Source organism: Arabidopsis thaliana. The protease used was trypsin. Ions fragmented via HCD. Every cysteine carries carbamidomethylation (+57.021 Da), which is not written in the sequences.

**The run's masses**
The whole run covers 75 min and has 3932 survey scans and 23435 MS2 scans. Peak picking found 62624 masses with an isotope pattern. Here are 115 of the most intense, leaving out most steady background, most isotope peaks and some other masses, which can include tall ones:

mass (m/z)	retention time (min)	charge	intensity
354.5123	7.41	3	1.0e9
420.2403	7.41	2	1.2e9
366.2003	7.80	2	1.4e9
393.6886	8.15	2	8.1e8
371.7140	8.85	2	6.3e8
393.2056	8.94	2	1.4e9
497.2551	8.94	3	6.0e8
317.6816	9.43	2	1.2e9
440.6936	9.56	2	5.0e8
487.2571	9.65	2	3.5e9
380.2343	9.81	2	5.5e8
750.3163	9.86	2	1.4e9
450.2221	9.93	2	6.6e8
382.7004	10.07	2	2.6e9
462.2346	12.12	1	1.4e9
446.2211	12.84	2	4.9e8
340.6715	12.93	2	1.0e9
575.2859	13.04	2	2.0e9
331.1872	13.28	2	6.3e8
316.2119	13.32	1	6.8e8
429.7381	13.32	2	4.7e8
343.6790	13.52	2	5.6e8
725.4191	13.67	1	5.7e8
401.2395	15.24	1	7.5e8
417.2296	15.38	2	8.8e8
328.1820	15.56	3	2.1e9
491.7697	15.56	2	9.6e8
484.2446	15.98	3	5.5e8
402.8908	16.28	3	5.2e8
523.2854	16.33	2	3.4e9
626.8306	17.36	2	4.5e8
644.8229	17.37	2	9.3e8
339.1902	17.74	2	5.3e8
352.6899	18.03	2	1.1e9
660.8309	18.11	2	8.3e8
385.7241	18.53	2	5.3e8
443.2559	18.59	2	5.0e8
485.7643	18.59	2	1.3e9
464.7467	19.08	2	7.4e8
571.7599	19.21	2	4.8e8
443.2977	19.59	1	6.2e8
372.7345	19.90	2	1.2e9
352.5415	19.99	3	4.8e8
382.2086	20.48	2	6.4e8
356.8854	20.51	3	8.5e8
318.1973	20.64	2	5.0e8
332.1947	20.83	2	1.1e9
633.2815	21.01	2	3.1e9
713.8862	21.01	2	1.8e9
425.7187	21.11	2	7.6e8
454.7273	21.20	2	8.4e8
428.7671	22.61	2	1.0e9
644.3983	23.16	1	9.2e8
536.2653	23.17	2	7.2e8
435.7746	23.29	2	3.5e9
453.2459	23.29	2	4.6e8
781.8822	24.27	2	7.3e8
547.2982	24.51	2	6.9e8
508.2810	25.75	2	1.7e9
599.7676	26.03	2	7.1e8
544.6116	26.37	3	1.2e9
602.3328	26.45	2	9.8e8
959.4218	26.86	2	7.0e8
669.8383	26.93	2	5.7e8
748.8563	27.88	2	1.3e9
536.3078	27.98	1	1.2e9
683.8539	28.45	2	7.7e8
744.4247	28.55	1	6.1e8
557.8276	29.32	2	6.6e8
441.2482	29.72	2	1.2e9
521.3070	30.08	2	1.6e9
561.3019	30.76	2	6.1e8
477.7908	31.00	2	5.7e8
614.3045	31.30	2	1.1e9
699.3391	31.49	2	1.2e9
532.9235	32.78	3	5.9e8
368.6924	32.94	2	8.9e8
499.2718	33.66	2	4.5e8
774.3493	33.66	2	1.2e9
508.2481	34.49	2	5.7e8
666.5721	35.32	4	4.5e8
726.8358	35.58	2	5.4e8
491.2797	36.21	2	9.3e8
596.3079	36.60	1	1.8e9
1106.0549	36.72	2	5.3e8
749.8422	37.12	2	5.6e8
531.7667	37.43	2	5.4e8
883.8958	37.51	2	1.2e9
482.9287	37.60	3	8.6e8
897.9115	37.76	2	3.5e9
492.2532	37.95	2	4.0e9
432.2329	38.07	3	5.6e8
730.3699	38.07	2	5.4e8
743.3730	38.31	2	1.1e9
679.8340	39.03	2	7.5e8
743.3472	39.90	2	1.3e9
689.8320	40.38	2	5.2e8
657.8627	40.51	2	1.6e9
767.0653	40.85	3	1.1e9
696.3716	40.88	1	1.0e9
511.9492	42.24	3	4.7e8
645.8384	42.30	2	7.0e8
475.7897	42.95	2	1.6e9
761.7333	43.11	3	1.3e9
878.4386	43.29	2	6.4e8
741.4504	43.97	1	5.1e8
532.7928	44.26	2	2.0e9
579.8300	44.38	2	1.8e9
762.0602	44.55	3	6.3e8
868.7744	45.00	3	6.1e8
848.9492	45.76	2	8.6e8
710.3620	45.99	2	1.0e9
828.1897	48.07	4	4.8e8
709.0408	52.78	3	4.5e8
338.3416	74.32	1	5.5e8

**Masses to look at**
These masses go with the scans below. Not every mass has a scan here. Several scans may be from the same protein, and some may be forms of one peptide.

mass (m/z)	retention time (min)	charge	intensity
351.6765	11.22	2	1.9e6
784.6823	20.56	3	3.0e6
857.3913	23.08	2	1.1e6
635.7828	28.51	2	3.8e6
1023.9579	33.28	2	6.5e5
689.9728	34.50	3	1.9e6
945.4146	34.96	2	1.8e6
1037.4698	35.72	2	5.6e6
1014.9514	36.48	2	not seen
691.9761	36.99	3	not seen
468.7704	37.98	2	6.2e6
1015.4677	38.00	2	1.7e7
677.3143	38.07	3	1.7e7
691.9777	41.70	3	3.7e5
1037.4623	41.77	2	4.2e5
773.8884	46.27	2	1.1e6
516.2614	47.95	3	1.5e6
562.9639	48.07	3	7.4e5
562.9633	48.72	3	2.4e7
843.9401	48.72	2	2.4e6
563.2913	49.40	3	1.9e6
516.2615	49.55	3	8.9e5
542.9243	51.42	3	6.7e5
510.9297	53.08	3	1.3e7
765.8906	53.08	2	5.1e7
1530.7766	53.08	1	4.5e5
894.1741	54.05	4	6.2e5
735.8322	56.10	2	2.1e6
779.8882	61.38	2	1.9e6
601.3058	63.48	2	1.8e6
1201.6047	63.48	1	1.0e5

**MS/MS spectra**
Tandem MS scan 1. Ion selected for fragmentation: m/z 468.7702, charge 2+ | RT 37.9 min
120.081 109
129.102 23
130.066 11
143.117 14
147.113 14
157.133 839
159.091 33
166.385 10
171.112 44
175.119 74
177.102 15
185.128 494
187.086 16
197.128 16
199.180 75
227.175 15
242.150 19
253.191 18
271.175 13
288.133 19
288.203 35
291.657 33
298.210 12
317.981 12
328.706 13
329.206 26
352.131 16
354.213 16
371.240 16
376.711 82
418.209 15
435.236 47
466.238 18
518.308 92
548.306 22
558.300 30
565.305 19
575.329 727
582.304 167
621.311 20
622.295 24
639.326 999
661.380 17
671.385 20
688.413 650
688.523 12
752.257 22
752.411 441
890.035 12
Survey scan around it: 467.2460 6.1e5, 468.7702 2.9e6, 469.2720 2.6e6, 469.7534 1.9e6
Hits: {"ALIGFM[Oxidation]LR": "firm, 99%"}
Fragment ions: 175.119 -> y1+ | 288.203 -> y2+ | 435.236 -> y3+ | 582.304 -> y4+ | 291.657 -> y4++ | 639.326 -> y5+ | 752.411 -> y6+ | 376.711 -> y6++ | 185.128 -> b2+ | 298.210 -> b3+ | 271.175 -> y2-NH3+ | 371.240 -> y3-CH4SO+ | 418.209 -> y3-NH3+ | 518.308 -> y4-CH4SO+ | 575.329 -> y5-CH4SO+ | 622.295 -> y5-NH3+ | 688.413 -> y6-CH4SO+ | 157.133 -> a2+ | 143.117 -> int(IG-CO) | 171.112 -> int(IG) | 199.180 -> int(LI-CO) | 227.175 -> int(LI) | 352.131 -> int(GFM[Oxidation]) | 120.081 -> immonium F

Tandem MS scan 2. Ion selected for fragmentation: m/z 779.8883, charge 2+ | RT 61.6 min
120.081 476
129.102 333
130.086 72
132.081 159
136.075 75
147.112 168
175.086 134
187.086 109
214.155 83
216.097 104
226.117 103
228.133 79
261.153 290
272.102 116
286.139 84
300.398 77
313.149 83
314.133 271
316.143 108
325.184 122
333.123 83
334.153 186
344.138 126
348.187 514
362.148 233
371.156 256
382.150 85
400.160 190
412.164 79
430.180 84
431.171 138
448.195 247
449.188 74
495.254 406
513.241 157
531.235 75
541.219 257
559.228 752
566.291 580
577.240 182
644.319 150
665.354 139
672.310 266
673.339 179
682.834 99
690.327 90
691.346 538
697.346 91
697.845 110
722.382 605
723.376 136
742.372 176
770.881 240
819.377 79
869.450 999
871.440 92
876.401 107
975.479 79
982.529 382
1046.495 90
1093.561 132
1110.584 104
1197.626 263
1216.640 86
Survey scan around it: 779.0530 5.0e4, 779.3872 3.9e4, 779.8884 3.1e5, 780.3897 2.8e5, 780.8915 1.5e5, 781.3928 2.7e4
Hits: {"[Formyl]-FWSQIFGVAFSNK": "fair, 75%"}
Fragment ions: 147.112 -> y1+ | 261.153 -> y2+ | 348.187 -> y3+ | 495.254 -> y4+ | 566.291 -> y5+ | 665.354 -> y6+ | 722.382 -> y7+ | 869.450 -> y8+ | 982.529 -> y9+ | 1110.584 -> y10+ | 1197.626 -> y11+ | 362.148 -> b2+ | 449.188 -> b3+ | 577.240 -> b4+ | 690.327 -> b5+ | 129.102 -> y1-H2O+ | 130.086 -> y1-NH3+ | 1093.561 -> y10-NH3+ | 344.138 -> b2-H2O+ | 431.171 -> b3-H2O+ | 559.228 -> b4-H2O+ | 672.310 -> b5-H2O+ | 819.377 -> b6-H2O+ | 876.401 -> b7-H2O+ | 975.479 -> b8-H2O+ | 1046.495 -> b9-H2O+ | 334.153 -> a2+ | 770.881 -> precursor-H2O++ | 216.097 -> int(SQ) | 228.133 -> int(GVA) | 120.081 -> immonium F

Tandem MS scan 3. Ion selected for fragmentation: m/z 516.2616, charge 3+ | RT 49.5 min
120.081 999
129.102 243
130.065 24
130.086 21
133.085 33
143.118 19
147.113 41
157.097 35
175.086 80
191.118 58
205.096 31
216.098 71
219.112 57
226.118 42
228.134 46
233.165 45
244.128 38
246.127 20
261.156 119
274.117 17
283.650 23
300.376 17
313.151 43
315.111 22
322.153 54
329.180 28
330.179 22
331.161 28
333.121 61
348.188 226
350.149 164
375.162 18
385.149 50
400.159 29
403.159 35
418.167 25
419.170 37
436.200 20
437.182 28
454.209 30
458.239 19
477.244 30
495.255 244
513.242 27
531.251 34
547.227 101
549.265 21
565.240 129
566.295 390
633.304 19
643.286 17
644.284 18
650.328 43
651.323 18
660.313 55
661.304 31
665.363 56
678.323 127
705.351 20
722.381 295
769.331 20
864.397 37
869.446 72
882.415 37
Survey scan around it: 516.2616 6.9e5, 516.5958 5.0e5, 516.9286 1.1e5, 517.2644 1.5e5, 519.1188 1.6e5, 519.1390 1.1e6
Hits: {"FW[Oxidation]SQIFGVAFSNK": "fair, 75%"}
Fragment ions: 147.113 -> y1+ | 261.156 -> y2+ | 348.188 -> y3+ | 495.255 -> y4+ | 566.295 -> y5+ | 283.650 -> y5++ | 665.363 -> y6+ | 722.381 -> y7+ | 869.446 -> y8+ | 350.149 -> b2+ | 437.182 -> b3+ | 565.240 -> b4+ | 678.323 -> b5+ | 882.415 -> b7+ | 129.102 -> y1-H2O+ | 130.086 -> y1-NH3+ | 244.128 -> y2-NH3+ | 330.179 -> y3-H2O+ | 331.161 -> y3-NH3+ | 477.244 -> y4-H2O+ | 549.265 -> y5-NH3+ | 705.351 -> y7-NH3+ | 419.170 -> b3-H2O+ | 547.227 -> b4-H2O+ | 660.313 -> b5-H2O+ | 661.304 -> b5-NH3+ | 864.397 -> b7-H2O+ | 322.153 -> a2+ | 650.328 -> a5+ | 157.097 -> int(GV) | 191.118 -> int(AF-CO) | 205.096 -> int(FG) | 216.098 -> int(SQ) | 219.112 -> int(AF) | 228.134 -> int(GVA) | 329.180 -> int(SQI) | 120.081 -> immonium F

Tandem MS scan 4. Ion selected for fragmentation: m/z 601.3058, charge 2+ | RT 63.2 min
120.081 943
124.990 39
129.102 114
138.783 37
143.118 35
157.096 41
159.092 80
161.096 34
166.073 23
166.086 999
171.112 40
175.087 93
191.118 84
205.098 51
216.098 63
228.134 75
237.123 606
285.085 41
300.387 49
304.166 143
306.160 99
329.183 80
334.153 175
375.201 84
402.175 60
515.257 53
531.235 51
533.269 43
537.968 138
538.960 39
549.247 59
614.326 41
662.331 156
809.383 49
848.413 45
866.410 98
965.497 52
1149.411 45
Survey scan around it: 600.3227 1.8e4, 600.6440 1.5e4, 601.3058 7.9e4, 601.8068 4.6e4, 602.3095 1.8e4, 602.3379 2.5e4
Hits: {"FWSQIFGVAF": "firm, 99%"}
Fragment ions: 166.086 -> y1+ | 237.123 -> y2+ | 334.153 -> b2+ | 549.247 -> b4+ | 662.331 -> b5+ | 809.383 -> b6+ | 866.410 -> b7+ | 965.497 -> b8+ | 375.201 -> y4-H2O+ | 531.235 -> b4-H2O+ | 848.413 -> b7-H2O+ | 306.160 -> a2+ | 129.102 -> int(GV-CO) | 143.118 -> int(VA-CO) | 157.096 -> int(GV) | 171.112 -> int(VA) | 205.098 -> int(FG) | 216.098 -> int(SQ) | 228.134 -> int(GVA) | 304.166 -> int(FGV) | 329.183 -> int(SQI) | 402.175 -> int(WSQ) | 515.257 -> int(WSQI) | 120.081 -> immonium F | 159.092 -> immonium W

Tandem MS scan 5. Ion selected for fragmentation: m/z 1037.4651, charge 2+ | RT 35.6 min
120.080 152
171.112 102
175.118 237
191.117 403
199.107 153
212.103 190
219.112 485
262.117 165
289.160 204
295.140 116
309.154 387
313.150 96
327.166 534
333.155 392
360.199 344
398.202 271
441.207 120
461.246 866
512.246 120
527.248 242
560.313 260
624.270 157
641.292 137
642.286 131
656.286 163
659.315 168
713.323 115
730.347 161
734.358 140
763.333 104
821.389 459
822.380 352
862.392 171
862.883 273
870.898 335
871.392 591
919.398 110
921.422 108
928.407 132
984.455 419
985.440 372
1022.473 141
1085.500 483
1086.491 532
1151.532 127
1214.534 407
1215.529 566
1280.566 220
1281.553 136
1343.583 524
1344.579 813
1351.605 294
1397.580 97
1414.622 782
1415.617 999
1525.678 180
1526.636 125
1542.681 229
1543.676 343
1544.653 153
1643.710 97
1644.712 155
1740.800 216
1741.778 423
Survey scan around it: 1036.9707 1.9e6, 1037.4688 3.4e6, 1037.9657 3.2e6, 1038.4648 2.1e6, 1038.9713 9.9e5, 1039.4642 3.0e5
Hits: {"AFNPTQAEETYS[Formyl]M[Oxidation]VTANR": "good, 90%"}
Fragment ions: 175.118 -> y1+ | 289.160 -> y2+ | 360.199 -> y3+ | 461.246 -> y4+ | 560.313 -> y5+ | 822.380 -> y7+ | 985.440 -> y8+ | 1086.491 -> y9+ | 1215.529 -> y10+ | 1344.579 -> y11+ | 1415.617 -> y12+ | 1543.676 -> y13+ | 1644.712 -> y14+ | 1741.778 -> y15+ | 871.392 -> y15++ | 928.407 -> y16++ | 219.112 -> b2+ | 333.155 -> b3+ | 659.315 -> b6+ | 730.347 -> b7+ | 1151.532 -> y10-CH4SO+ | 1351.605 -> y12-CH4SO+ | 1397.580 -> y12-H2O+ | 1525.678 -> y13-H2O+ | 1526.636 -> y13-NH3+ | 763.333 -> y13-H2O++ | 862.392 -> y15-H2O++ | 862.883 -> y15-NH3++ | 919.398 -> y16-H2O++ | 641.292 -> b6-H2O+ | 642.286 -> b6-NH3+ | 713.323 -> b7-NH3+ | 191.117 -> a2+ | 171.112 -> int(PT-CO) | 199.107 -> int(PT) | 212.103 -> int(NP) | 262.117 -> int(FN) | 295.140 -> int(NPT-H2O) | 309.154 -> int(PTQ-H2O) | 313.150 -> int(NPT) | 327.166 -> int(PTQ) | 398.202 -> int(PTQA) | 441.207 -> int(NPTQ) | 527.248 -> int(PTQAE) | 656.286 -> int(PTQAEE) | 120.080 -> immonium F

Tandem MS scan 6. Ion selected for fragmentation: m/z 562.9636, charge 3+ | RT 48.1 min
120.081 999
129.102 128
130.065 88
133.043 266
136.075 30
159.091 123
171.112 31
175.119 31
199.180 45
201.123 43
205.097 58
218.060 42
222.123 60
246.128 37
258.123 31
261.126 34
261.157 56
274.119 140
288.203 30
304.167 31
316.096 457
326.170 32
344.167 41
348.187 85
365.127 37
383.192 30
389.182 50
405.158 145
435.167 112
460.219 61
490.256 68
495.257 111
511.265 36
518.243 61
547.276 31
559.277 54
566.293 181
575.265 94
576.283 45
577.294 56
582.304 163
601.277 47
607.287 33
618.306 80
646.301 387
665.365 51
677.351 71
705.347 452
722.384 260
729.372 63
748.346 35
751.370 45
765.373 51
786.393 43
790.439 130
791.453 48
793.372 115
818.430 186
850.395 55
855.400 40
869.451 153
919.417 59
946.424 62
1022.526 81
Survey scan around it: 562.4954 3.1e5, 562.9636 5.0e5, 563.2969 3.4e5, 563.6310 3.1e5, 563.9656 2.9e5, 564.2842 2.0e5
Hits: {"RFWSQIFGVAFSNK": "firm, 99%"}
Fragment ions: 261.157 -> y2+ | 348.187 -> y3+ | 495.257 -> y4+ | 566.293 -> y5+ | 665.365 -> y6+ | 722.384 -> y7+ | 869.451 -> y8+ | 490.256 -> b3+ | 577.294 -> b4+ | 705.347 -> b5+ | 818.430 -> b6+ | 1022.526 -> b8+ | 129.102 -> y1-H2O+ | 559.277 -> b4-H2O+ | 344.167 -> b5-H2O++ | 677.351 -> a5+ | 790.439 -> a6+ | 171.112 -> int(VA) | 205.097 -> int(FG) | 274.119 -> int(WS) | 304.167 -> int(FGV) | 120.081 -> immonium F | 159.091 -> immonium W

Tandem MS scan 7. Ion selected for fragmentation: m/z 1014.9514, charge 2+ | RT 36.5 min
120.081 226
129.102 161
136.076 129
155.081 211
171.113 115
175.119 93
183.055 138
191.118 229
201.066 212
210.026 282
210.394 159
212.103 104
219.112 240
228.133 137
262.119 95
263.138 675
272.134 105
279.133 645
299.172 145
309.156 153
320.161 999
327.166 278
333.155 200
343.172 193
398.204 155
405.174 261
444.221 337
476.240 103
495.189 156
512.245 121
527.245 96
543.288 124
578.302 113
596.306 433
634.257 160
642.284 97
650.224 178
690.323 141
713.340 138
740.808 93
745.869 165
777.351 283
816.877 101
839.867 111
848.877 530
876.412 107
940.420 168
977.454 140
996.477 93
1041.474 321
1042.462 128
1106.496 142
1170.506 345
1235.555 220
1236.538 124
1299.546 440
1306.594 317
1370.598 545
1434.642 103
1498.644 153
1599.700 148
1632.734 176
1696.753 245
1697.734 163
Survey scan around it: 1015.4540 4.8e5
Against scan 5, this peptide measures about 45.03 Da lighter. Recurring here: scan 5's b2+, b3+ and y1+. Moved by the same mass: that scan's y7+ to 777.351, y8+ to 940.420, y9+ to 1041.474, y10+ to 1170.506, y11+ to 1299.546.
Hits: {"AFNPTQAEETYSM[Oxidation]VTAN[Ammonia-loss]R": "fair, 75%"}
Fragment ions: 175.119 -> y1+ | 272.134 -> y2+ | 343.172 -> y3+ | 444.221 -> y4+ | 543.288 -> y5+ | 690.323 -> y6+ | 777.351 -> y7+ | 940.420 -> y8+ | 1041.474 -> y9+ | 1170.506 -> y10+ | 1299.546 -> y11+ | 1370.598 -> y12+ | 1498.644 -> y13+ | 1599.700 -> y14+ | 1696.753 -> y15+ | 848.877 -> y15++ | 219.112 -> b2+ | 333.155 -> b3+ | 1235.555 -> y11-CH4SO+ | 1306.594 -> y12-CH4SO+ | 1434.642 -> y13-CH4SO+ | 816.877 -> y15-CH4SO++ | 839.867 -> y15-H2O++ | 642.284 -> b6-NH3+ | 191.118 -> a2+ | 212.103 -> int(NP) | 262.119 -> int(FN) | 309.156 -> int(PTQ-H2O) | 327.166 -> int(PTQ) | 398.204 -> int(PTQA) | 527.245 -> int(PTQAE) | 120.081 -> immonium F | 136.076 -> immonium Y

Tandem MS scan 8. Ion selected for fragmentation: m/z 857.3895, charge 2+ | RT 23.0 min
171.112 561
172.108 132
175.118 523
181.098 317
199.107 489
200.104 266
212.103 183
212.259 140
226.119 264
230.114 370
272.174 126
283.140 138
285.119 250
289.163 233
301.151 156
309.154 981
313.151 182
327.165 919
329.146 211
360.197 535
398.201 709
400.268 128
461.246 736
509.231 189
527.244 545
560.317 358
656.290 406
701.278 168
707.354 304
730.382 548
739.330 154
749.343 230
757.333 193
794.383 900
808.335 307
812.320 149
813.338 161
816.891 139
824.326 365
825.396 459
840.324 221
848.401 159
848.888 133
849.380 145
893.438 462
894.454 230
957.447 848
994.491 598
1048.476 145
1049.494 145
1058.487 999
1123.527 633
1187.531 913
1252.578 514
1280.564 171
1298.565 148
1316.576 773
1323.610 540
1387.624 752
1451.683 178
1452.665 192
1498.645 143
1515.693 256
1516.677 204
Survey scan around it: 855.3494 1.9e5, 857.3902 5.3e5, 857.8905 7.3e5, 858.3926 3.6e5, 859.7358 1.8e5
Compared with scan 5, this peptide measures about 360.15 Da lighter. The peaks in common include that scan's y1+, y2+, y3+, y4+ and y5+.
Hits: {"PTQAEETYSM[Oxidation]VTANR": "firm, 99%"}
Fragment ions: 175.118 -> y1+ | 289.163 -> y2+ | 360.197 -> y3+ | 461.246 -> y4+ | 560.317 -> y5+ | 707.354 -> y6+ | 794.383 -> y7+ | 957.447 -> y8+ | 1058.487 -> y9+ | 1187.531 -> y10+ | 1316.576 -> y11+ | 1387.624 -> y12+ | 1515.693 -> y13+ | 199.107 -> b2+ | 327.165 -> b3+ | 398.201 -> b4+ | 527.244 -> b5+ | 656.290 -> b6+ | 757.333 -> b7+ | 730.382 -> y7-CH4SO+ | 994.491 -> y9-CH4SO+ | 1252.578 -> y11-CH4SO+ | 1298.565 -> y11-H2O+ | 1323.610 -> y12-CH4SO+ | 1498.645 -> y13-NH3+ | 749.343 -> y13-H2O++ | 181.098 -> b2-H2O+ | 309.154 -> b3-H2O+ | 509.231 -> b5-H2O+ | 739.330 -> b7-H2O+ | 171.112 -> a2+ | 825.396 -> precursor-CH4SO++ | 848.888 -> precursor-NH3++ | 172.108 -> int(QA-CO) | 200.104 -> int(QA) | 212.103 -> int(TQ-H2O) | 230.114 -> int(TQ) | 283.140 -> int(TQA-H2O) | 301.151 -> int(TQA) | 329.146 -> int(QAE)

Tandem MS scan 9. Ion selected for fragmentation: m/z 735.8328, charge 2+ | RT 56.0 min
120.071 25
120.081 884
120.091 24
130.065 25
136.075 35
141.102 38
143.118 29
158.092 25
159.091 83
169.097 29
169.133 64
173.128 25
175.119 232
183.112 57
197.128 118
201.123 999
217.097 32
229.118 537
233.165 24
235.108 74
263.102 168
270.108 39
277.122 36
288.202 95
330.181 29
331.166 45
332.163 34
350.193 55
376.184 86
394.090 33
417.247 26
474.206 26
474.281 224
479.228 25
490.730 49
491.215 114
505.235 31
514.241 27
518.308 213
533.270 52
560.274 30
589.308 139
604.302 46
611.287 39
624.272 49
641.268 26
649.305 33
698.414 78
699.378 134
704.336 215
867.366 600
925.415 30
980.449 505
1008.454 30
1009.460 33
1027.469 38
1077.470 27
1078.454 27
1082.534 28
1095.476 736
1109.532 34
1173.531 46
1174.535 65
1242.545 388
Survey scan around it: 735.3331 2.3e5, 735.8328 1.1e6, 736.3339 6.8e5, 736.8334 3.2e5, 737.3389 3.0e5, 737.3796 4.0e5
Hits: {"DLFDIM[Dioxidation]DDWLR": "good, 90%"}
Fragment ions: 175.119 -> y1+ | 288.202 -> y2+ | 474.281 -> y3+ | 589.308 -> y4+ | 704.336 -> y5+ | 867.366 -> y6+ | 980.449 -> y7+ | 490.730 -> y7++ | 1095.476 -> y8+ | 1242.545 -> y9+ | 229.118 -> b2+ | 376.184 -> b3+ | 491.215 -> b4+ | 604.302 -> b5+ | 158.092 -> y1-NH3+ | 1077.470 -> y8-H2O+ | 1078.454 -> y8-NH3+ | 201.123 -> a2+ | 235.108 -> int(FD-CO) | 263.102 -> int(FD) | 277.122 -> int(IM[Dioxidation]) | 394.090 -> int(M[Dioxidation]DD) | 120.081 -> immonium F | 159.091 -> immonium W

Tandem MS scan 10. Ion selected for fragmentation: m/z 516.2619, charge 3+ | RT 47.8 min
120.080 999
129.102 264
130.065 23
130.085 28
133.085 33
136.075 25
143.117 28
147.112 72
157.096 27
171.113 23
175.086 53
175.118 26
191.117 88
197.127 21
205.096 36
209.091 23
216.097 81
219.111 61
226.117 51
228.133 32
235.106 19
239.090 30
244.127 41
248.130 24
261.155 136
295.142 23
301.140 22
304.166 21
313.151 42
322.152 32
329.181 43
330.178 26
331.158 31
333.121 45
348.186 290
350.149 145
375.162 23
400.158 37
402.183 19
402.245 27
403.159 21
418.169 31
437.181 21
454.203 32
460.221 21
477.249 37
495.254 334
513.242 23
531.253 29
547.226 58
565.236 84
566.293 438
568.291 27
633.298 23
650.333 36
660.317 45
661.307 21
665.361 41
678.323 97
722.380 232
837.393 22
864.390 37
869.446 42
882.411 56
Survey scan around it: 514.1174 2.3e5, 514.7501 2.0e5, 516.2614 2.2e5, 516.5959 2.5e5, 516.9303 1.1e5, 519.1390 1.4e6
Compared with scan 6, this peptide measures about 140.11 Da lighter. Shared peaks include scan 6's y2+, y3+, y4+, y5+, y6+, y7+ and y8+. Shifted by that mass: that scan's b3+ to 350.149 (b2+ here), b4+ to 437.181 (b3+ here), b5+ to 565.236 (b4+ here), b6+ to 678.323 (b5+ here), b8+ to 882.411 (b7+ here).
Hits: {"FW[Oxidation]SQIFGVAFSNK": "fair, 75%"}
Fragment ions: 147.112 -> y1+ | 261.155 -> y2+ | 348.186 -> y3+ | 495.254 -> y4+ | 248.130 -> y4++ | 566.293 -> y5+ | 665.361 -> y6+ | 722.380 -> y7+ | 869.446 -> y8+ | 350.149 -> b2+ | 437.181 -> b3+ | 565.236 -> b4+ | 678.323 -> b5+ | 882.411 -> b7+ | 129.102 -> y1-H2O+ | 130.085 -> y1-NH3+ | 244.127 -> y2-NH3+ | 330.178 -> y3-H2O+ | 331.158 -> y3-NH3+ | 547.226 -> b4-H2O+ | 660.317 -> b5-H2O+ | 322.152 -> a2+ | 143.117 -> int(VA-CO) | 157.096 -> int(GV) | 171.113 -> int(VA) | 191.117 -> int(AF-CO) | 205.096 -> int(FG) | 216.097 -> int(SQ) | 219.111 -> int(AF) | 228.133 -> int(GVA) | 235.106 -> int(FS) | 304.166 -> int(FGV) | 329.181 -> int(SQI) | 400.158 -> int(W[Oxidation]SQ-H2O) | 418.169 -> int(W[Oxidation]SQ) | 531.253 -> int(W[Oxidation]SQI) | 120.080 -> immonium F

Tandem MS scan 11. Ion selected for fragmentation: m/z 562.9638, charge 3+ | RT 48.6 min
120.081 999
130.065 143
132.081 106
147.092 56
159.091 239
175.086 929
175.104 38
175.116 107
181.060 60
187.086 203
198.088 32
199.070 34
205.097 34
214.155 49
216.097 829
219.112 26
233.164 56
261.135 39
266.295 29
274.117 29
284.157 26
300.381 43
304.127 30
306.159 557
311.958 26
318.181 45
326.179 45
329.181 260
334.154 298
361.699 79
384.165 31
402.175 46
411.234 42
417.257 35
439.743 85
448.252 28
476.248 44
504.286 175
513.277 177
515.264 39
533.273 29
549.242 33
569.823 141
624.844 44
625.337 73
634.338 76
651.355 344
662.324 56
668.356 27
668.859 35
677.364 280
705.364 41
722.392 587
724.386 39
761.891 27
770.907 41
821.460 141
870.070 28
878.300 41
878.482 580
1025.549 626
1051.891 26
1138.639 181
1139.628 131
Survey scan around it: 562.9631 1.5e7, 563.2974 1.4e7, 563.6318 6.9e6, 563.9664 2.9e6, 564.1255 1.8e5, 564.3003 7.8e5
Against scan 4, the neutral mass is about 485.27 Da heavier. The peaks in common include that scan's b2+, b4+ and b5+. Shifted by that mass: scan 4's y1+ to 651.355 (y5+ here), y2+ to 722.392 (y6+ here).
Hits: {"FWSQIFGVAFSNKR": "firm, 99%"}
Fragment ions: 175.116 -> y1+ | 417.257 -> y3+ | 504.286 -> y4+ | 651.355 -> y5+ | 326.179 -> y5++ | 722.392 -> y6+ | 361.699 -> y6++ | 821.460 -> y7+ | 411.234 -> y7++ | 878.482 -> y8+ | 439.743 -> y8++ | 1025.549 -> y9+ | 513.277 -> y9++ | 1138.639 -> y10+ | 569.823 -> y10++ | 677.364 -> y12++ | 334.154 -> b2+ | 549.242 -> b4+ | 662.324 -> b5+ | 705.364 -> y6-NH3+ | 624.844 -> y11-H2O++ | 625.337 -> y11-NH3++ | 668.356 -> y12-H2O++ | 761.891 -> y13-NH3++ | 306.159 -> a2+ | 198.088 -> int(SQ-H2O) | 205.097 -> int(FG) | 216.097 -> int(SQ) | 219.112 -> int(AF) | 274.117 -> int(WS) | 318.181 -> int(IFG) | 329.181 -> int(SQI) | 384.165 -> int(WSQ-H2O) | 402.175 -> int(WSQ) | 476.248 -> int(SQIF) | 120.081 -> immonium F | 159.091 -> immonium W | 668.859 -> y12-H2O++ 13C

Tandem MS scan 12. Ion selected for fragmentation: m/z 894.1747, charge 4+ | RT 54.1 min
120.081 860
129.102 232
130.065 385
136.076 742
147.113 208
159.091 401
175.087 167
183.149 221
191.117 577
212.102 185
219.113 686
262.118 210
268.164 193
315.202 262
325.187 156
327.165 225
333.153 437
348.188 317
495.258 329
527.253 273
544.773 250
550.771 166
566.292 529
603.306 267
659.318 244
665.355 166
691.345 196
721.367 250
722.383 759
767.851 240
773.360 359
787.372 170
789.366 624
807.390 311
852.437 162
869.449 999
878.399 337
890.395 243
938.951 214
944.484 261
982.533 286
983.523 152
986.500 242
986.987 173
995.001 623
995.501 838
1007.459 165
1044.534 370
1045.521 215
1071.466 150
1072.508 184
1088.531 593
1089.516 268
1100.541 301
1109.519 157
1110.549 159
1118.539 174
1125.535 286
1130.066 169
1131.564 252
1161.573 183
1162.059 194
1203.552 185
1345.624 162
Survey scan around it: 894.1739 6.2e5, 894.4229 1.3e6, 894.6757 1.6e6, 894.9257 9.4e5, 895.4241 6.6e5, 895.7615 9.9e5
Relative to scan 5, the neutral mass is about 1499.75 Da heavier. Recurring here: scan 5's b2+, b3+ and b6+.
Hits: {"AFNPTQAEETYSM[Oxidation]VTANRFW[Oxidation]SQIFGVAFSNK": "fair, 65%"}
Fragment ions: 147.113 -> y1+ | 348.188 -> y3+ | 495.258 -> y4+ | 566.292 -> y5+ | 665.355 -> y6+ | 722.383 -> y7+ | 869.449 -> y8+ | 982.533 -> y9+ | 944.484 -> y16++ | 995.001 -> y17++ | 1044.534 -> y18++ | 1161.573 -> y20++ | 219.113 -> b2+ | 333.153 -> b3+ | 659.318 -> b6+ | 129.102 -> y1-H2O+ | 691.345 -> y12-H2O++ | 986.500 -> y17-NH3++ | 1071.466 -> b10-H2O+ | 191.117 -> a2+ | 212.102 -> int(NP) | 262.118 -> int(FN) | 327.165 -> int(PTQ) | 120.081 -> immonium F | 136.076 -> immonium Y | 159.091 -> immonium W | 995.501 -> y17++ 13C

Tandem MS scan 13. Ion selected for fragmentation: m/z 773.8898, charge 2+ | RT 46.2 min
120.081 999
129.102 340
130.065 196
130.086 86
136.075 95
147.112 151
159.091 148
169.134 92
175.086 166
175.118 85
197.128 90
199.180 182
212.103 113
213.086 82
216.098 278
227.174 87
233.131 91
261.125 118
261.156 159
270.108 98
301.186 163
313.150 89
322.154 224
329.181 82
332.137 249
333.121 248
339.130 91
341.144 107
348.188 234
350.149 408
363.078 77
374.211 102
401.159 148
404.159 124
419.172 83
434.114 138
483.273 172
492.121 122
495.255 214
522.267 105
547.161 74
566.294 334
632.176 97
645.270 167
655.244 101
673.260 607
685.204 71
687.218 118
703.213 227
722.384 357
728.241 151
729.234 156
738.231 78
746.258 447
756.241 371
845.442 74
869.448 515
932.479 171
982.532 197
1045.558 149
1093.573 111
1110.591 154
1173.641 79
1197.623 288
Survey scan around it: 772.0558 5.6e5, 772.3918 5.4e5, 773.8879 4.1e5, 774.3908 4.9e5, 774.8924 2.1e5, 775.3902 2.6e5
Compared with scan 6, this peptide measures about 140.10 Da lighter. Shared peaks include that scan's y2+, y3+, y4+, y5+, y7+ and y8+. Shifted by that mass: that scan's b3+ to 350.149 (b2+ here).
Hits: {"FW[Oxidation]SQIFGVAFSNK": "fair, 75%"}
Fragment ions: 147.112 -> y1+ | 261.156 -> y2+ | 348.188 -> y3+ | 495.255 -> y4+ | 566.294 -> y5+ | 722.384 -> y7+ | 869.448 -> y8+ | 982.532 -> y9+ | 1110.591 -> y10+ | 1197.623 -> y11+ | 350.149 -> b2+ | 129.102 -> y1-H2O+ | 130.086 -> y1-NH3+ | 1093.573 -> y10-NH3+ | 332.137 -> b2-H2O+ | 419.172 -> b3-H2O+ | 322.154 -> a2+ | 216.098 -> int(SQ) | 329.181 -> int(SQI) | 120.081 -> immonium F | 159.091 -> immonium W

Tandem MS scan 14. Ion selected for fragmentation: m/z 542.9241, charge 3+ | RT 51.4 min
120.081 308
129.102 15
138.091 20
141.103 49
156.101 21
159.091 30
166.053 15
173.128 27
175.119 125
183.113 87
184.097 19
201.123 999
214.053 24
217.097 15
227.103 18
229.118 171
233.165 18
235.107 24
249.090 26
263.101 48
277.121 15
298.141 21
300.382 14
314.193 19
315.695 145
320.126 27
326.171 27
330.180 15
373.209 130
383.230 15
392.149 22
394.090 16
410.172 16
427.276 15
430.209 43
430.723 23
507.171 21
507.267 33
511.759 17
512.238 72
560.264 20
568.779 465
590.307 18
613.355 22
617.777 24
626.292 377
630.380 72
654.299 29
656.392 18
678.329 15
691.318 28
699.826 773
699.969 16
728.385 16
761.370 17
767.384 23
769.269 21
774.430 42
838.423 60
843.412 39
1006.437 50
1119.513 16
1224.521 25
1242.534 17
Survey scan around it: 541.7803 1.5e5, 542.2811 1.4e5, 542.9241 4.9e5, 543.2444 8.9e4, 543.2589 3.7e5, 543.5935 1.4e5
Compared with scan 9, the neutral mass is about 156.10 Da heavier. The peaks in common include scan 9's b2+ and y1+. Moved by the same mass, divided by the ion's charge: that scan's y3+ to 630.380 (y4+ here), y7++ to 568.779 (y8++ here).
Hits: {"DLFDIM[Dioxidation]DDWLRR": "good, 90%"}
Fragment ions: 175.119 -> y1+ | 630.380 -> y4+ | 315.695 -> y4++ | 373.209 -> y5++ | 430.723 -> y6++ | 512.238 -> y7++ | 568.779 -> y8++ | 626.292 -> y9++ | 699.826 -> y10++ | 229.118 -> b2+ | 314.193 -> y2-NH3+ | 427.276 -> y3-NH3+ | 613.355 -> y4-NH3+ | 728.385 -> y5-NH3+ | 843.412 -> y6-NH3+ | 1006.437 -> y7-NH3+ | 1119.513 -> y8-NH3+ | 560.264 -> y8-NH3++ | 617.777 -> y9-NH3++ | 691.318 -> y10-NH3++ | 201.123 -> a2+ | 235.107 -> int(FD-CO) | 263.101 -> int(FD) | 277.121 -> int(IM[Dioxidation]) | 392.149 -> int(DIM[Dioxidation]) | 394.090 -> int(M[Dioxidation]DD) | 507.171 -> int(DIM[Dioxidation]D) | 120.081 -> immonium F | 159.091 -> immonium W

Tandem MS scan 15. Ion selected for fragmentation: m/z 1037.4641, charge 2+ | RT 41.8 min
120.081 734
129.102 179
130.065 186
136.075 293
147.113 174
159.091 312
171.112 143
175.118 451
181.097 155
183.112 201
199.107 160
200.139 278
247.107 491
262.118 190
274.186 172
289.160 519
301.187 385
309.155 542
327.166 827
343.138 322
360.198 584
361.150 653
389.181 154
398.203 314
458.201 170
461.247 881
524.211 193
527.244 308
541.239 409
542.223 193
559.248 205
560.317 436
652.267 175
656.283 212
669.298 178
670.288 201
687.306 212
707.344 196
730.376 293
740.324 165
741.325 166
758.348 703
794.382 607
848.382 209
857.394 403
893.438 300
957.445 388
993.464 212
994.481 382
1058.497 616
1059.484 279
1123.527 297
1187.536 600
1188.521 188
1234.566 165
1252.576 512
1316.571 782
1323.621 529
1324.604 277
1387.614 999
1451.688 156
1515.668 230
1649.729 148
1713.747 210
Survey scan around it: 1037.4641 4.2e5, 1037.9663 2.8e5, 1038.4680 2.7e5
The same precursor as scan 5, but 6 min later. A modification may sit on another residue here, which would move the fragments between the two sites. Shared peaks include that scan's y1+, y2+, y3+, y4+ and y5+.
Hits: {"[Formyl]-AFNPTQAEETYSM[Oxidation]VTANR": "good, 85%"}
Fragment ions: 175.118 -> y1+ | 289.160 -> y2+ | 360.198 -> y3+ | 461.247 -> y4+ | 560.317 -> y5+ | 707.344 -> y6+ | 794.382 -> y7+ | 957.445 -> y8+ | 1058.497 -> y9+ | 1187.536 -> y10+ | 1316.571 -> y11+ | 1387.614 -> y12+ | 1515.668 -> y13+ | 1713.747 -> y15+ | 857.394 -> y15++ | 247.107 -> b2+ | 361.150 -> b3+ | 458.201 -> b4+ | 559.248 -> b5+ | 687.306 -> b6+ | 758.348 -> b7+ | 1252.576 -> y11-CH4SO+ | 1323.621 -> y12-CH4SO+ | 848.382 -> y15-H2O++ | 343.138 -> b3-H2O+ | 541.239 -> b5-H2O+ | 542.223 -> b5-NH3+ | 669.298 -> b6-H2O+ | 670.288 -> b6-NH3+ | 740.324 -> b7-H2O+ | 741.325 -> b7-NH3+ | 171.112 -> int(PT-CO) | 181.097 -> int(PT-H2O) | 199.107 -> int(PT) | 262.118 -> int(FN) | 309.155 -> int(PTQ-H2O) | 327.166 -> int(PTQ) | 398.203 -> int(PTQA) | 527.244 -> int(PTQAE) | 120.081 -> immonium F | 136.075 -> immonium Y

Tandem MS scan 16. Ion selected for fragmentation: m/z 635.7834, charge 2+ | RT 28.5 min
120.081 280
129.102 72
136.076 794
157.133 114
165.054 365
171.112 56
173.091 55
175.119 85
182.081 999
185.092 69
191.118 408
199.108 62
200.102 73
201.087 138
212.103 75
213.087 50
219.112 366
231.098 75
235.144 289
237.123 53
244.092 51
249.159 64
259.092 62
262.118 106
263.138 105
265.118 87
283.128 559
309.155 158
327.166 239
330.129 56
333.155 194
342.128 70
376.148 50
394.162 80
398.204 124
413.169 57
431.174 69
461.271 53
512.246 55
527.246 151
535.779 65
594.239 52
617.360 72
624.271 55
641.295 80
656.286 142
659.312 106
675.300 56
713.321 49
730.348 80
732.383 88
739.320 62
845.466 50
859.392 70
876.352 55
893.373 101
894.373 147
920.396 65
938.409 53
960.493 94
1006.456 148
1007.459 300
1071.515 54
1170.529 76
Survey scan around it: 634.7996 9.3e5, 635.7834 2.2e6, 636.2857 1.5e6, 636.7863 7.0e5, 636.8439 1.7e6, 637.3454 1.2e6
Against scan 5, the neutral mass is about 803.36 Da lighter. The peaks in common include that scan's b2+, b3+, b6+ and b7+. Moved by the same mass: scan 5's y8+ to 182.081 (y1+ here), y9+ to 283.128 (y2+ here), y15+ to 938.409 (y8+ here).
Hits: {"AFNPTQAEETY": "firm, 99%"}
Fragment ions: 182.081 -> y1+ | 283.128 -> y2+ | 938.409 -> y8+ | 219.112 -> b2+ | 333.155 -> b3+ | 659.312 -> b6+ | 730.348 -> b7+ | 859.392 -> b8+ | 265.118 -> y2-H2O+ | 394.162 -> y3-H2O+ | 594.239 -> y5-H2O+ | 920.396 -> y8-H2O+ | 713.321 -> b7-NH3+ | 191.118 -> a2+ | 171.112 -> int(PT-CO) | 173.091 -> int(AE-CO) | 199.108 -> int(PT) | 200.102 -> int(QA) | 201.087 -> int(AE) | 212.103 -> int(NP) | 213.087 -> int(ET-H2O) | 231.098 -> int(ET) | 259.092 -> int(EE) | 262.118 -> int(FN) | 309.155 -> int(PTQ-H2O) | 327.166 -> int(PTQ) | 330.129 -> int(AEE) | 398.204 -> int(PTQA) | 431.174 -> int(AEET) | 527.246 -> int(PTQAE) | 656.286 -> int(PTQAEE) | 120.081 -> immonium F | 136.076 -> immonium Y

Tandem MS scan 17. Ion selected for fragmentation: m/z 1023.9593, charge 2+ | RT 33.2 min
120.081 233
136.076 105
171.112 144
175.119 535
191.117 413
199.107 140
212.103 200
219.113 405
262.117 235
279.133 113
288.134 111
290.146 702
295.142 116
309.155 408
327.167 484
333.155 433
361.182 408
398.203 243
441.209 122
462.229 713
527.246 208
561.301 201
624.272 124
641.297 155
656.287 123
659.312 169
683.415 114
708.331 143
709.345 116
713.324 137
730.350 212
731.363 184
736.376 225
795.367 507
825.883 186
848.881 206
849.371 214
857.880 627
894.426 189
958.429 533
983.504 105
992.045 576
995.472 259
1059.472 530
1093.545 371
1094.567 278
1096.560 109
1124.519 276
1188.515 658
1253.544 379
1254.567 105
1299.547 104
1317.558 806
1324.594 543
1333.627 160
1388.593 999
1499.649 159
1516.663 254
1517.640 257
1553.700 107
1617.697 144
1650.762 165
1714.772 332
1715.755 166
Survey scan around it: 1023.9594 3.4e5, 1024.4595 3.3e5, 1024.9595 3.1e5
Against scan 5, the neutral mass is about 27.01 Da lighter. Shared peaks include that scan's b2+, b3+, b6+, b7+ and y1+. Shifted by that mass: that scan's y7+ to 795.367, y8+ to 958.429, y9+ to 1059.472, y10+ to 1188.515, y11+ to 1317.558.
Hits: {"AFNPTQAEETYSM[Oxidation]VTAN[Deamidated]R": "firm, 99%"}
Fragment ions: 175.119 -> y1+ | 290.146 -> y2+ | 361.182 -> y3+ | 462.229 -> y4+ | 561.301 -> y5+ | 708.331 -> y6+ | 795.367 -> y7+ | 958.429 -> y8+ | 1059.472 -> y9+ | 1188.515 -> y10+ | 1317.558 -> y11+ | 1388.593 -> y12+ | 1516.663 -> y13+ | 1617.697 -> y14+ | 1714.772 -> y15+ | 857.880 -> y15++ | 219.113 -> b2+ | 333.155 -> b3+ | 659.312 -> b6+ | 730.350 -> b7+ | 731.363 -> y7-CH4SO+ | 894.426 -> y8-CH4SO+ | 995.472 -> y9-CH4SO+ | 1124.519 -> y10-CH4SO+ | 1299.547 -> y11-H2O+ | 1324.594 -> y12-CH4SO+ | 1553.700 -> y14-CH4SO+ | 1650.762 -> y15-CH4SO+ | 825.883 -> y15-CH4SO++ | 848.881 -> y15-H2O++ | 849.371 -> y15-NH3++ | 641.297 -> b6-H2O+ | 713.324 -> b7-NH3+ | 191.117 -> a2+ | 171.112 -> int(PT-CO) | 199.107 -> int(PT) | 212.103 -> int(NP) | 262.117 -> int(FN) | 309.155 -> int(PTQ-H2O) | 327.167 -> int(PTQ) | 398.203 -> int(PTQA) | 441.209 -> int(NPTQ) | 527.246 -> int(PTQAE) | 656.287 -> int(PTQAEE) | 120.081 -> immonium F | 136.076 -> immonium Y

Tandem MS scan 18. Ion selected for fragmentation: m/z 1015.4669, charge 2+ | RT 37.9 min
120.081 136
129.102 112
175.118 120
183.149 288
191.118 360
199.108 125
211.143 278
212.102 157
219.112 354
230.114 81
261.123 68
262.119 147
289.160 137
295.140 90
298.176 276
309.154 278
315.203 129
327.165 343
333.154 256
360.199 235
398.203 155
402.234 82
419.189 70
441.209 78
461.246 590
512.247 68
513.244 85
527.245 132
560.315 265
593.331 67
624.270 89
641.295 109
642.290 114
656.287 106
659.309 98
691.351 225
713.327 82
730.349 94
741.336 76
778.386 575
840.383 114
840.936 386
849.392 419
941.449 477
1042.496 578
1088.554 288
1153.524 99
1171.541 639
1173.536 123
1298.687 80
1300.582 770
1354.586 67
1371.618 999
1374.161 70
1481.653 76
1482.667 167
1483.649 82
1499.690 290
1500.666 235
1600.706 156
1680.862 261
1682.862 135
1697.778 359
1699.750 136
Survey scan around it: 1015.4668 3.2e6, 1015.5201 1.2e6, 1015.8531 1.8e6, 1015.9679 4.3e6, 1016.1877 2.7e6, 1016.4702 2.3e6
Compared with scan 16, this peptide measures about 759.37 Da heavier. Shared peaks include scan 16's b2+, b3+, b6+ and b7+. Moved by the same mass: that scan's y1+ to 941.449 (y8+ here), y2+ to 1042.496 (y9+ here), y8+ to 1697.778 (y15+ here).
Hits: {"AFNPTQAEETYSMVTANR": "firm, 99%"}
Fragment ions: 175.118 -> y1+ | 289.160 -> y2+ | 360.199 -> y3+ | 461.246 -> y4+ | 560.315 -> y5+ | 691.351 -> y6+ | 778.386 -> y7+ | 941.449 -> y8+ | 1042.496 -> y9+ | 1171.541 -> y10+ | 1300.582 -> y11+ | 1371.618 -> y12+ | 1499.690 -> y13+ | 1697.778 -> y15+ | 849.392 -> y15++ | 219.112 -> b2+ | 333.154 -> b3+ | 659.309 -> b6+ | 730.349 -> b7+ | 1153.524 -> y10-H2O+ | 1354.586 -> y12-NH3+ | 1481.653 -> y13-H2O+ | 741.336 -> y13-H2O++ | 840.383 -> y15-H2O++ | 513.244 -> b5-H2O+ | 642.290 -> b6-NH3+ | 713.327 -> b7-NH3+ | 191.118 -> a2+ | 199.108 -> int(PT) | 212.102 -> int(NP) | 230.114 -> int(TQ) | 262.119 -> int(FN) | 309.154 -> int(PTQ-H2O) | 327.165 -> int(PTQ) | 398.203 -> int(PTQA) | 441.209 -> int(NPTQ) | 527.245 -> int(PTQAE) | 656.287 -> int(PTQAEE) | 120.081 -> immonium F

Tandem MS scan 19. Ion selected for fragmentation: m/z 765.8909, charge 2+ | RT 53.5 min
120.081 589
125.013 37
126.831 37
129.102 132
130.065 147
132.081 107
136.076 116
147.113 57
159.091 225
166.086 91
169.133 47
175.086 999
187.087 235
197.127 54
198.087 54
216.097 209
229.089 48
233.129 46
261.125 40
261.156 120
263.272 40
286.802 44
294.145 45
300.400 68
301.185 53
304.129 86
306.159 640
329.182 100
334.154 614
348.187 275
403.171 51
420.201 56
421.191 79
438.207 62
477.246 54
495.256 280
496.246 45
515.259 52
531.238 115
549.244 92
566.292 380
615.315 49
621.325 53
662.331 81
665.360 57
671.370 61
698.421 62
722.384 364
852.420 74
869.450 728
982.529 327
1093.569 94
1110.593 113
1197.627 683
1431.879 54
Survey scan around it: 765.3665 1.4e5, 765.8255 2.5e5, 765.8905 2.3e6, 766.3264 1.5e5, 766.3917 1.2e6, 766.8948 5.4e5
Compared with scan 6, the neutral mass is about 156.10 Da lighter. Recurring here: that scan's y2+, y3+, y4+, y5+, y6+, y7+ and y8+. Moved by the same mass: scan 6's b3+ to 334.154 (b2+ here), b4+ to 421.191 (b3+ here), b5+ to 549.244 (b4+ here), b6+ to 662.331 (b5+ here).
Hits: {"FWSQIFGVAFSNK": "firm, 99%"}
Fragment ions: 147.113 -> y1+ | 261.156 -> y2+ | 348.187 -> y3+ | 495.256 -> y4+ | 566.292 -> y5+ | 665.360 -> y6+ | 722.384 -> y7+ | 869.450 -> y8+ | 982.529 -> y9+ | 1110.593 -> y10+ | 1197.627 -> y11+ | 334.154 -> b2+ | 421.191 -> b3+ | 549.244 -> b4+ | 662.331 -> b5+ | 129.102 -> y1-H2O+ | 477.246 -> y4-H2O+ | 852.420 -> y8-NH3+ | 1093.569 -> y10-NH3+ | 403.171 -> b3-H2O+ | 531.238 -> b4-H2O+ | 306.159 -> a2+ | 198.087 -> int(SQ-H2O) | 216.097 -> int(SQ) | 329.182 -> int(SQI) | 515.259 -> int(WSQI) | 120.081 -> immonium F | 159.091 -> immonium W

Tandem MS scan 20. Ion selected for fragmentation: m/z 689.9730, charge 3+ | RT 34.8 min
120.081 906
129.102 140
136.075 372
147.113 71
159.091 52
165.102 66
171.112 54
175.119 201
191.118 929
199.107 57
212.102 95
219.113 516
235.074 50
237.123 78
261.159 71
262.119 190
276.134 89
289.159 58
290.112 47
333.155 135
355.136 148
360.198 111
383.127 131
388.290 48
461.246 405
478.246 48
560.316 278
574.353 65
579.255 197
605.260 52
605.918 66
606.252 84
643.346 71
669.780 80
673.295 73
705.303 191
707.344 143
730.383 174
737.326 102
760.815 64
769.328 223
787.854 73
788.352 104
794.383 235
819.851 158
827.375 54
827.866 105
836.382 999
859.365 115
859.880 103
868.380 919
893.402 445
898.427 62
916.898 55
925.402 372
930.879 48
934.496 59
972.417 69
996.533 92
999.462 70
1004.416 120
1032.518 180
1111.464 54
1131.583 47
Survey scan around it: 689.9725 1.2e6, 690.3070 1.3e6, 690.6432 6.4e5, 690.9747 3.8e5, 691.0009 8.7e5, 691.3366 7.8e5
Compared with scan 15, this peptide measures about 6.02 Da lighter. The peaks in common include scan 15's y1+, y2+, y3+, y4+, y5+, y6+ and y7+.
Hits: {"AFNPTQAEETYSM[Oxidation]VTANR + a sodium ion in place of a proton (+21.982 Da) (site open)": "good, 90%"}
Fragment ions: 175.119 -> y1+ | 289.159 -> y2+ | 360.198 -> y3+ | 461.246 -> y4+ | 560.316 -> y5+ | 707.344 -> y6+ | 794.383 -> y7+ | 605.260 -> y10++ | 669.780 -> y11++ | 705.303 -> y12++ | 769.328 -> y13++ | 819.851 -> y14++ | 868.380 -> y15++ | 579.255 -> y15+++ | 925.402 -> y16++ | 219.113 -> b2+ | 333.155 -> b3+ | 1111.464 -> b10+ | 643.346 -> y6-CH4SO+ | 730.383 -> y7-CH4SO+ | 737.326 -> y13-CH4SO++ | 760.815 -> y13-NH3++ | 787.854 -> y14-CH4SO++ | 836.382 -> y15-CH4SO++ | 859.365 -> y15-H2O++ | 893.402 -> y16-CH4SO++ | 916.898 -> y16-NH3++ | 191.118 -> a2+ | 171.112 -> int(PT-CO) | 199.107 -> int(PT) | 212.102 -> int(NP) | 235.074 -> int(SM[Oxidation]) | 262.119 -> int(FN) | 120.081 -> immonium F | 136.075 -> immonium Y | 788.352 -> y14-CH4SO++ 13C

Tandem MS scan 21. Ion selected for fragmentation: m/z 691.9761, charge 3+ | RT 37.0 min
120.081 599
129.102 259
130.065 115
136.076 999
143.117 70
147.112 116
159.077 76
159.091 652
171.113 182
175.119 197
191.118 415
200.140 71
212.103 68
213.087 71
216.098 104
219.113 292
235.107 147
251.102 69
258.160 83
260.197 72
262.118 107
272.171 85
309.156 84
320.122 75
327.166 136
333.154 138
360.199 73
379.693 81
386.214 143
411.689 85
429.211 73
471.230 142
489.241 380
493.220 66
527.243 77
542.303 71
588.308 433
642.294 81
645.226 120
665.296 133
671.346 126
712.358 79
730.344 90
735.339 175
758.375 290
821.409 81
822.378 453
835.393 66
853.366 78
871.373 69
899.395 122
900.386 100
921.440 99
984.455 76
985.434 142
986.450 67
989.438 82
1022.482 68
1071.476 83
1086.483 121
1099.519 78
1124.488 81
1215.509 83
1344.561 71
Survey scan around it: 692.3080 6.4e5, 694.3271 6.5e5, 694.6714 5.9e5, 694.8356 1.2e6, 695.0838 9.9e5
Same neutral mass as scan 5, in a different charge state. A modification may sit on another residue here, which would move the fragments between the two sites. Shared peaks include scan 5's y1+, y3+, y7+, y8+, y9+, y10+, y11+ and y15++.
Hits: {"AFNPTQAEETYSM[Oxidation]VT[Formyl]ANR": "good, 90%"}
Fragment ions: 175.119 -> y1+ | 360.199 -> y3+ | 489.241 -> y4+ | 588.308 -> y5+ | 735.339 -> y6+ | 822.378 -> y7+ | 411.689 -> y7++ | 985.434 -> y8+ | 493.220 -> y8++ | 1086.483 -> y9+ | 1215.509 -> y10+ | 1344.561 -> y11+ | 871.373 -> y15++ | 219.113 -> b2+ | 333.154 -> b3+ | 730.344 -> b7+ | 471.230 -> y4-H2O+ | 671.346 -> y6-CH4SO+ | 758.375 -> y7-CH4SO+ | 379.693 -> y7-CH4SO++ | 921.440 -> y8-CH4SO+ | 1022.482 -> y9-CH4SO+ | 642.294 -> b6-NH3+ | 1071.476 -> b10-H2O+ | 191.118 -> a2+ | 212.103 -> int(NP) | 251.102 -> int(YS) | 262.118 -> int(FN) | 309.156 -> int(PTQ-H2O) | 327.166 -> int(PTQ) | 527.243 -> int(PTQAE) | 120.081 -> immonium F | 136.076 -> immonium Y

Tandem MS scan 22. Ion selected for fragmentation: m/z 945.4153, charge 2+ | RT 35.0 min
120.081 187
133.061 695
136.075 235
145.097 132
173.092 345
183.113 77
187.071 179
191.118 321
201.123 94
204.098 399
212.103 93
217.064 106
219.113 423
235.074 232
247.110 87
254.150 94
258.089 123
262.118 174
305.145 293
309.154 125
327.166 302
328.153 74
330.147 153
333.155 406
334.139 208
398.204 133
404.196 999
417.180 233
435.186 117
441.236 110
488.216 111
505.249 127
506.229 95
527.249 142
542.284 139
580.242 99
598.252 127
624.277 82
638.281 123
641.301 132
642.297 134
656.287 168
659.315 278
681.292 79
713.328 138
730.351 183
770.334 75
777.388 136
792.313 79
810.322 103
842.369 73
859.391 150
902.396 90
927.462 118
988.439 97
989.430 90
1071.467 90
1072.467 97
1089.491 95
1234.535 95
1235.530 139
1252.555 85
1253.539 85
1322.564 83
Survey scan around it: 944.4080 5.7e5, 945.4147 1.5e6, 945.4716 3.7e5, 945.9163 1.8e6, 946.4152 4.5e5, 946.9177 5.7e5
Relative to scan 18, this peptide measures about 140.10 Da lighter. Shared peaks include that scan's b2+, b3+, b6+ and b7+. Moved by the same mass: that scan's y7+ to 638.281 (y6+ here), y9+ to 902.396 (y8+ here).
Hits: {"AFNPTQAEETYSM[Oxidation]VTAN": "firm, 99%"}
Fragment ions: 133.061 -> y1+ | 204.098 -> y2+ | 305.145 -> y3+ | 638.281 -> y6+ | 902.396 -> y8+ | 219.113 -> b2+ | 333.155 -> b3+ | 659.315 -> b6+ | 730.351 -> b7+ | 859.391 -> b8+ | 988.439 -> b9+ | 1089.491 -> b10+ | 1252.555 -> b11+ | 187.071 -> y2-NH3+ | 641.301 -> b6-H2O+ | 713.328 -> b7-NH3+ | 842.369 -> b8-NH3+ | 1071.467 -> b10-H2O+ | 1072.467 -> b10-NH3+ | 1234.535 -> b11-H2O+ | 1235.530 -> b11-NH3+ | 1322.564 -> b12-NH3+ | 191.118 -> a2+ | 145.097 -> int(TA-CO) | 173.092 -> int(TA) | 183.113 -> int(VT-H2O) | 201.123 -> int(VT) | 212.103 -> int(NP) | 217.064 -> int(SM[Oxidation]-H2O) | 235.074 -> int(SM[Oxidation]) | 247.110 -> int(M[Oxidation]V) | 262.118 -> int(FN) | 309.154 -> int(PTQ-H2O) | 327.166 -> int(PTQ) | 398.204 -> int(PTQA) | 527.249 -> int(PTQAE) | 656.287 -> int(PTQAEE) | 120.081 -> immonium F | 136.075 -> immonium Y

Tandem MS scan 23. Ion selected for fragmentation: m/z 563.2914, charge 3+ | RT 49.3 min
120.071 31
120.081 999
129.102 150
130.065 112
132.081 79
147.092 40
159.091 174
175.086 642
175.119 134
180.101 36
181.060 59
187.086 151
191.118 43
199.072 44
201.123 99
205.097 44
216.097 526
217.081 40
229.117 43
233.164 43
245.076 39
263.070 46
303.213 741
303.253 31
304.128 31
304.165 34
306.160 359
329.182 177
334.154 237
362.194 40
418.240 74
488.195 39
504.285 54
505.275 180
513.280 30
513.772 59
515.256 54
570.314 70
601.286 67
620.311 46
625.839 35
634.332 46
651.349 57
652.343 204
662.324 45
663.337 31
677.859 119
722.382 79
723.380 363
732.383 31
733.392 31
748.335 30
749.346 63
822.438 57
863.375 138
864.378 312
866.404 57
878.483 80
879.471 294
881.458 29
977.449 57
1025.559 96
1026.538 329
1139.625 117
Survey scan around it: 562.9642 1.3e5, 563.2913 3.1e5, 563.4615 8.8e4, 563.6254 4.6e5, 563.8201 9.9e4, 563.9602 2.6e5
Against scan 11, the neutral mass is about 0.98 Da heavier. Shared peaks include scan 11's b2+, b5+ and y1+. Moved by the same mass, divided by the ion's charge: scan 11's y3+ to 418.240, y4+ to 505.275, y5+ to 652.343, y6+ to 723.380, y6++ to 362.194.
Hits: {"FWSQIFGVAFSN[Deamidated]KR": "firm, 99%"}
Fragment ions: 175.119 -> y1+ | 303.213 -> y2+ | 418.240 -> y3+ | 505.275 -> y4+ | 652.343 -> y5+ | 723.380 -> y6+ | 362.194 -> y6++ | 822.438 -> y7+ | 879.471 -> y8+ | 1026.538 -> y9+ | 513.772 -> y9++ | 1139.625 -> y10+ | 570.314 -> y10++ | 634.332 -> y11++ | 677.859 -> y12++ | 334.154 -> b2+ | 662.324 -> b5+ | 625.839 -> y11-NH3++ | 306.160 -> a2+ | 205.097 -> int(FG) | 216.097 -> int(SQ) | 304.165 -> int(FGV) | 329.182 -> int(SQI) | 120.081 -> immonium F | 159.091 -> immonium W

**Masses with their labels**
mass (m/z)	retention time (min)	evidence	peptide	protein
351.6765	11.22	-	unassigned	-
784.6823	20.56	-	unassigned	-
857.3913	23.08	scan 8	PTQAEETYSM[Oxidation]VTANR	psbD
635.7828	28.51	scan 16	AFNPTQAEETY	psbD
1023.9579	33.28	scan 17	AFNPTQAEETYSM[Oxidation]VTAN[Deamidated]R	psbD
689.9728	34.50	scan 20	AFNPTQAEETYSM[Oxidation]VTANR plus a sodium ion in place of a proton (+21.982 Da), site not determined	psbD
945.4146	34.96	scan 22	AFNPTQAEETYSM[Oxidation]VTAN	psbD
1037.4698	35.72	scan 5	AFNPTQAEETYS[Formyl]M[Oxidation]VTANR	psbD
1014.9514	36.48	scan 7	AFNPTQAEETYSM[Oxidation]VTAN[Ammonia-loss]R (uncertain)	psbD, if the peptide is right
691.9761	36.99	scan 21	AFNPTQAEETYSM[Oxidation]VT[Formyl]ANR	psbD
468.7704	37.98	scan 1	ALIGFM[Oxidation]LR	psbD
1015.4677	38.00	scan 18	AFNPTQAEETYSMVTANR	psbD
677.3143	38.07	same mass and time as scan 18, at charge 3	AFNPTQAEETYSMVTANR	psbD
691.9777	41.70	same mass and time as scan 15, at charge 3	[Formyl]-AFNPTQAEETYSM[Oxidation]VTANR	psbD
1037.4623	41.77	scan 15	[Formyl]-AFNPTQAEETYSM[Oxidation]VTANR	psbD
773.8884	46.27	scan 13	FW[Oxidation]SQIFGVAFSNK (uncertain)	psbD, if the peptide is right
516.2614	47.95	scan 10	FW[Oxidation]SQIFGVAFSNK (uncertain)	psbD, if the peptide is right
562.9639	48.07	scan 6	RFWSQIFGVAFSNK	psbD
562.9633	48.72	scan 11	FWSQIFGVAFSNKR	psbD
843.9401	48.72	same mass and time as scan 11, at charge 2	FWSQIFGVAFSNKR	psbD
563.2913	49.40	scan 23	FWSQIFGVAFSN[Deamidated]KR	psbD
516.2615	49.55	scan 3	FW[Oxidation]SQIFGVAFSNK (uncertain)	psbD, if the peptide is right
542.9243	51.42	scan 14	DLFDIM[Dioxidation]DDWLRR	psbD
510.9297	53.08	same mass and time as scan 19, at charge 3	FWSQIFGVAFSNK	psbD
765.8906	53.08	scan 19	FWSQIFGVAFSNK	psbD
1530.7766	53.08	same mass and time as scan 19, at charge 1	FWSQIFGVAFSNK	psbD
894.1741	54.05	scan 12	AFNPTQAEETYSM[Oxidation]VTANRFW[Oxidation]SQIFGVAFSNK (uncertain)	psbD, if the peptide is right
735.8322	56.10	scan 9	DLFDIM[Dioxidation]DDWLR	psbD
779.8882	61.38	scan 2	[Formyl]-FWSQIFGVAFSNK (uncertain)	psbD, if the peptide is right
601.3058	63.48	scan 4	FWSQIFGVAF	psbD
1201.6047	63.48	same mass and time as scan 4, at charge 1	FWSQIFGVAF	psbD

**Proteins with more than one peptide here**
- Scans 1, 4, 5, 6, 8, 9, 11, 14, 15, 16, 17, 18, 19, 20, 21, 22 and 23: 11 peptides of Photosystem II D2 protein (psbD, P56761). These scans cover residues 14-25, 122-129 and 235-266 of its 353 residues. Scans 2, 3, 7, 10, 12 and 13 may belong here too.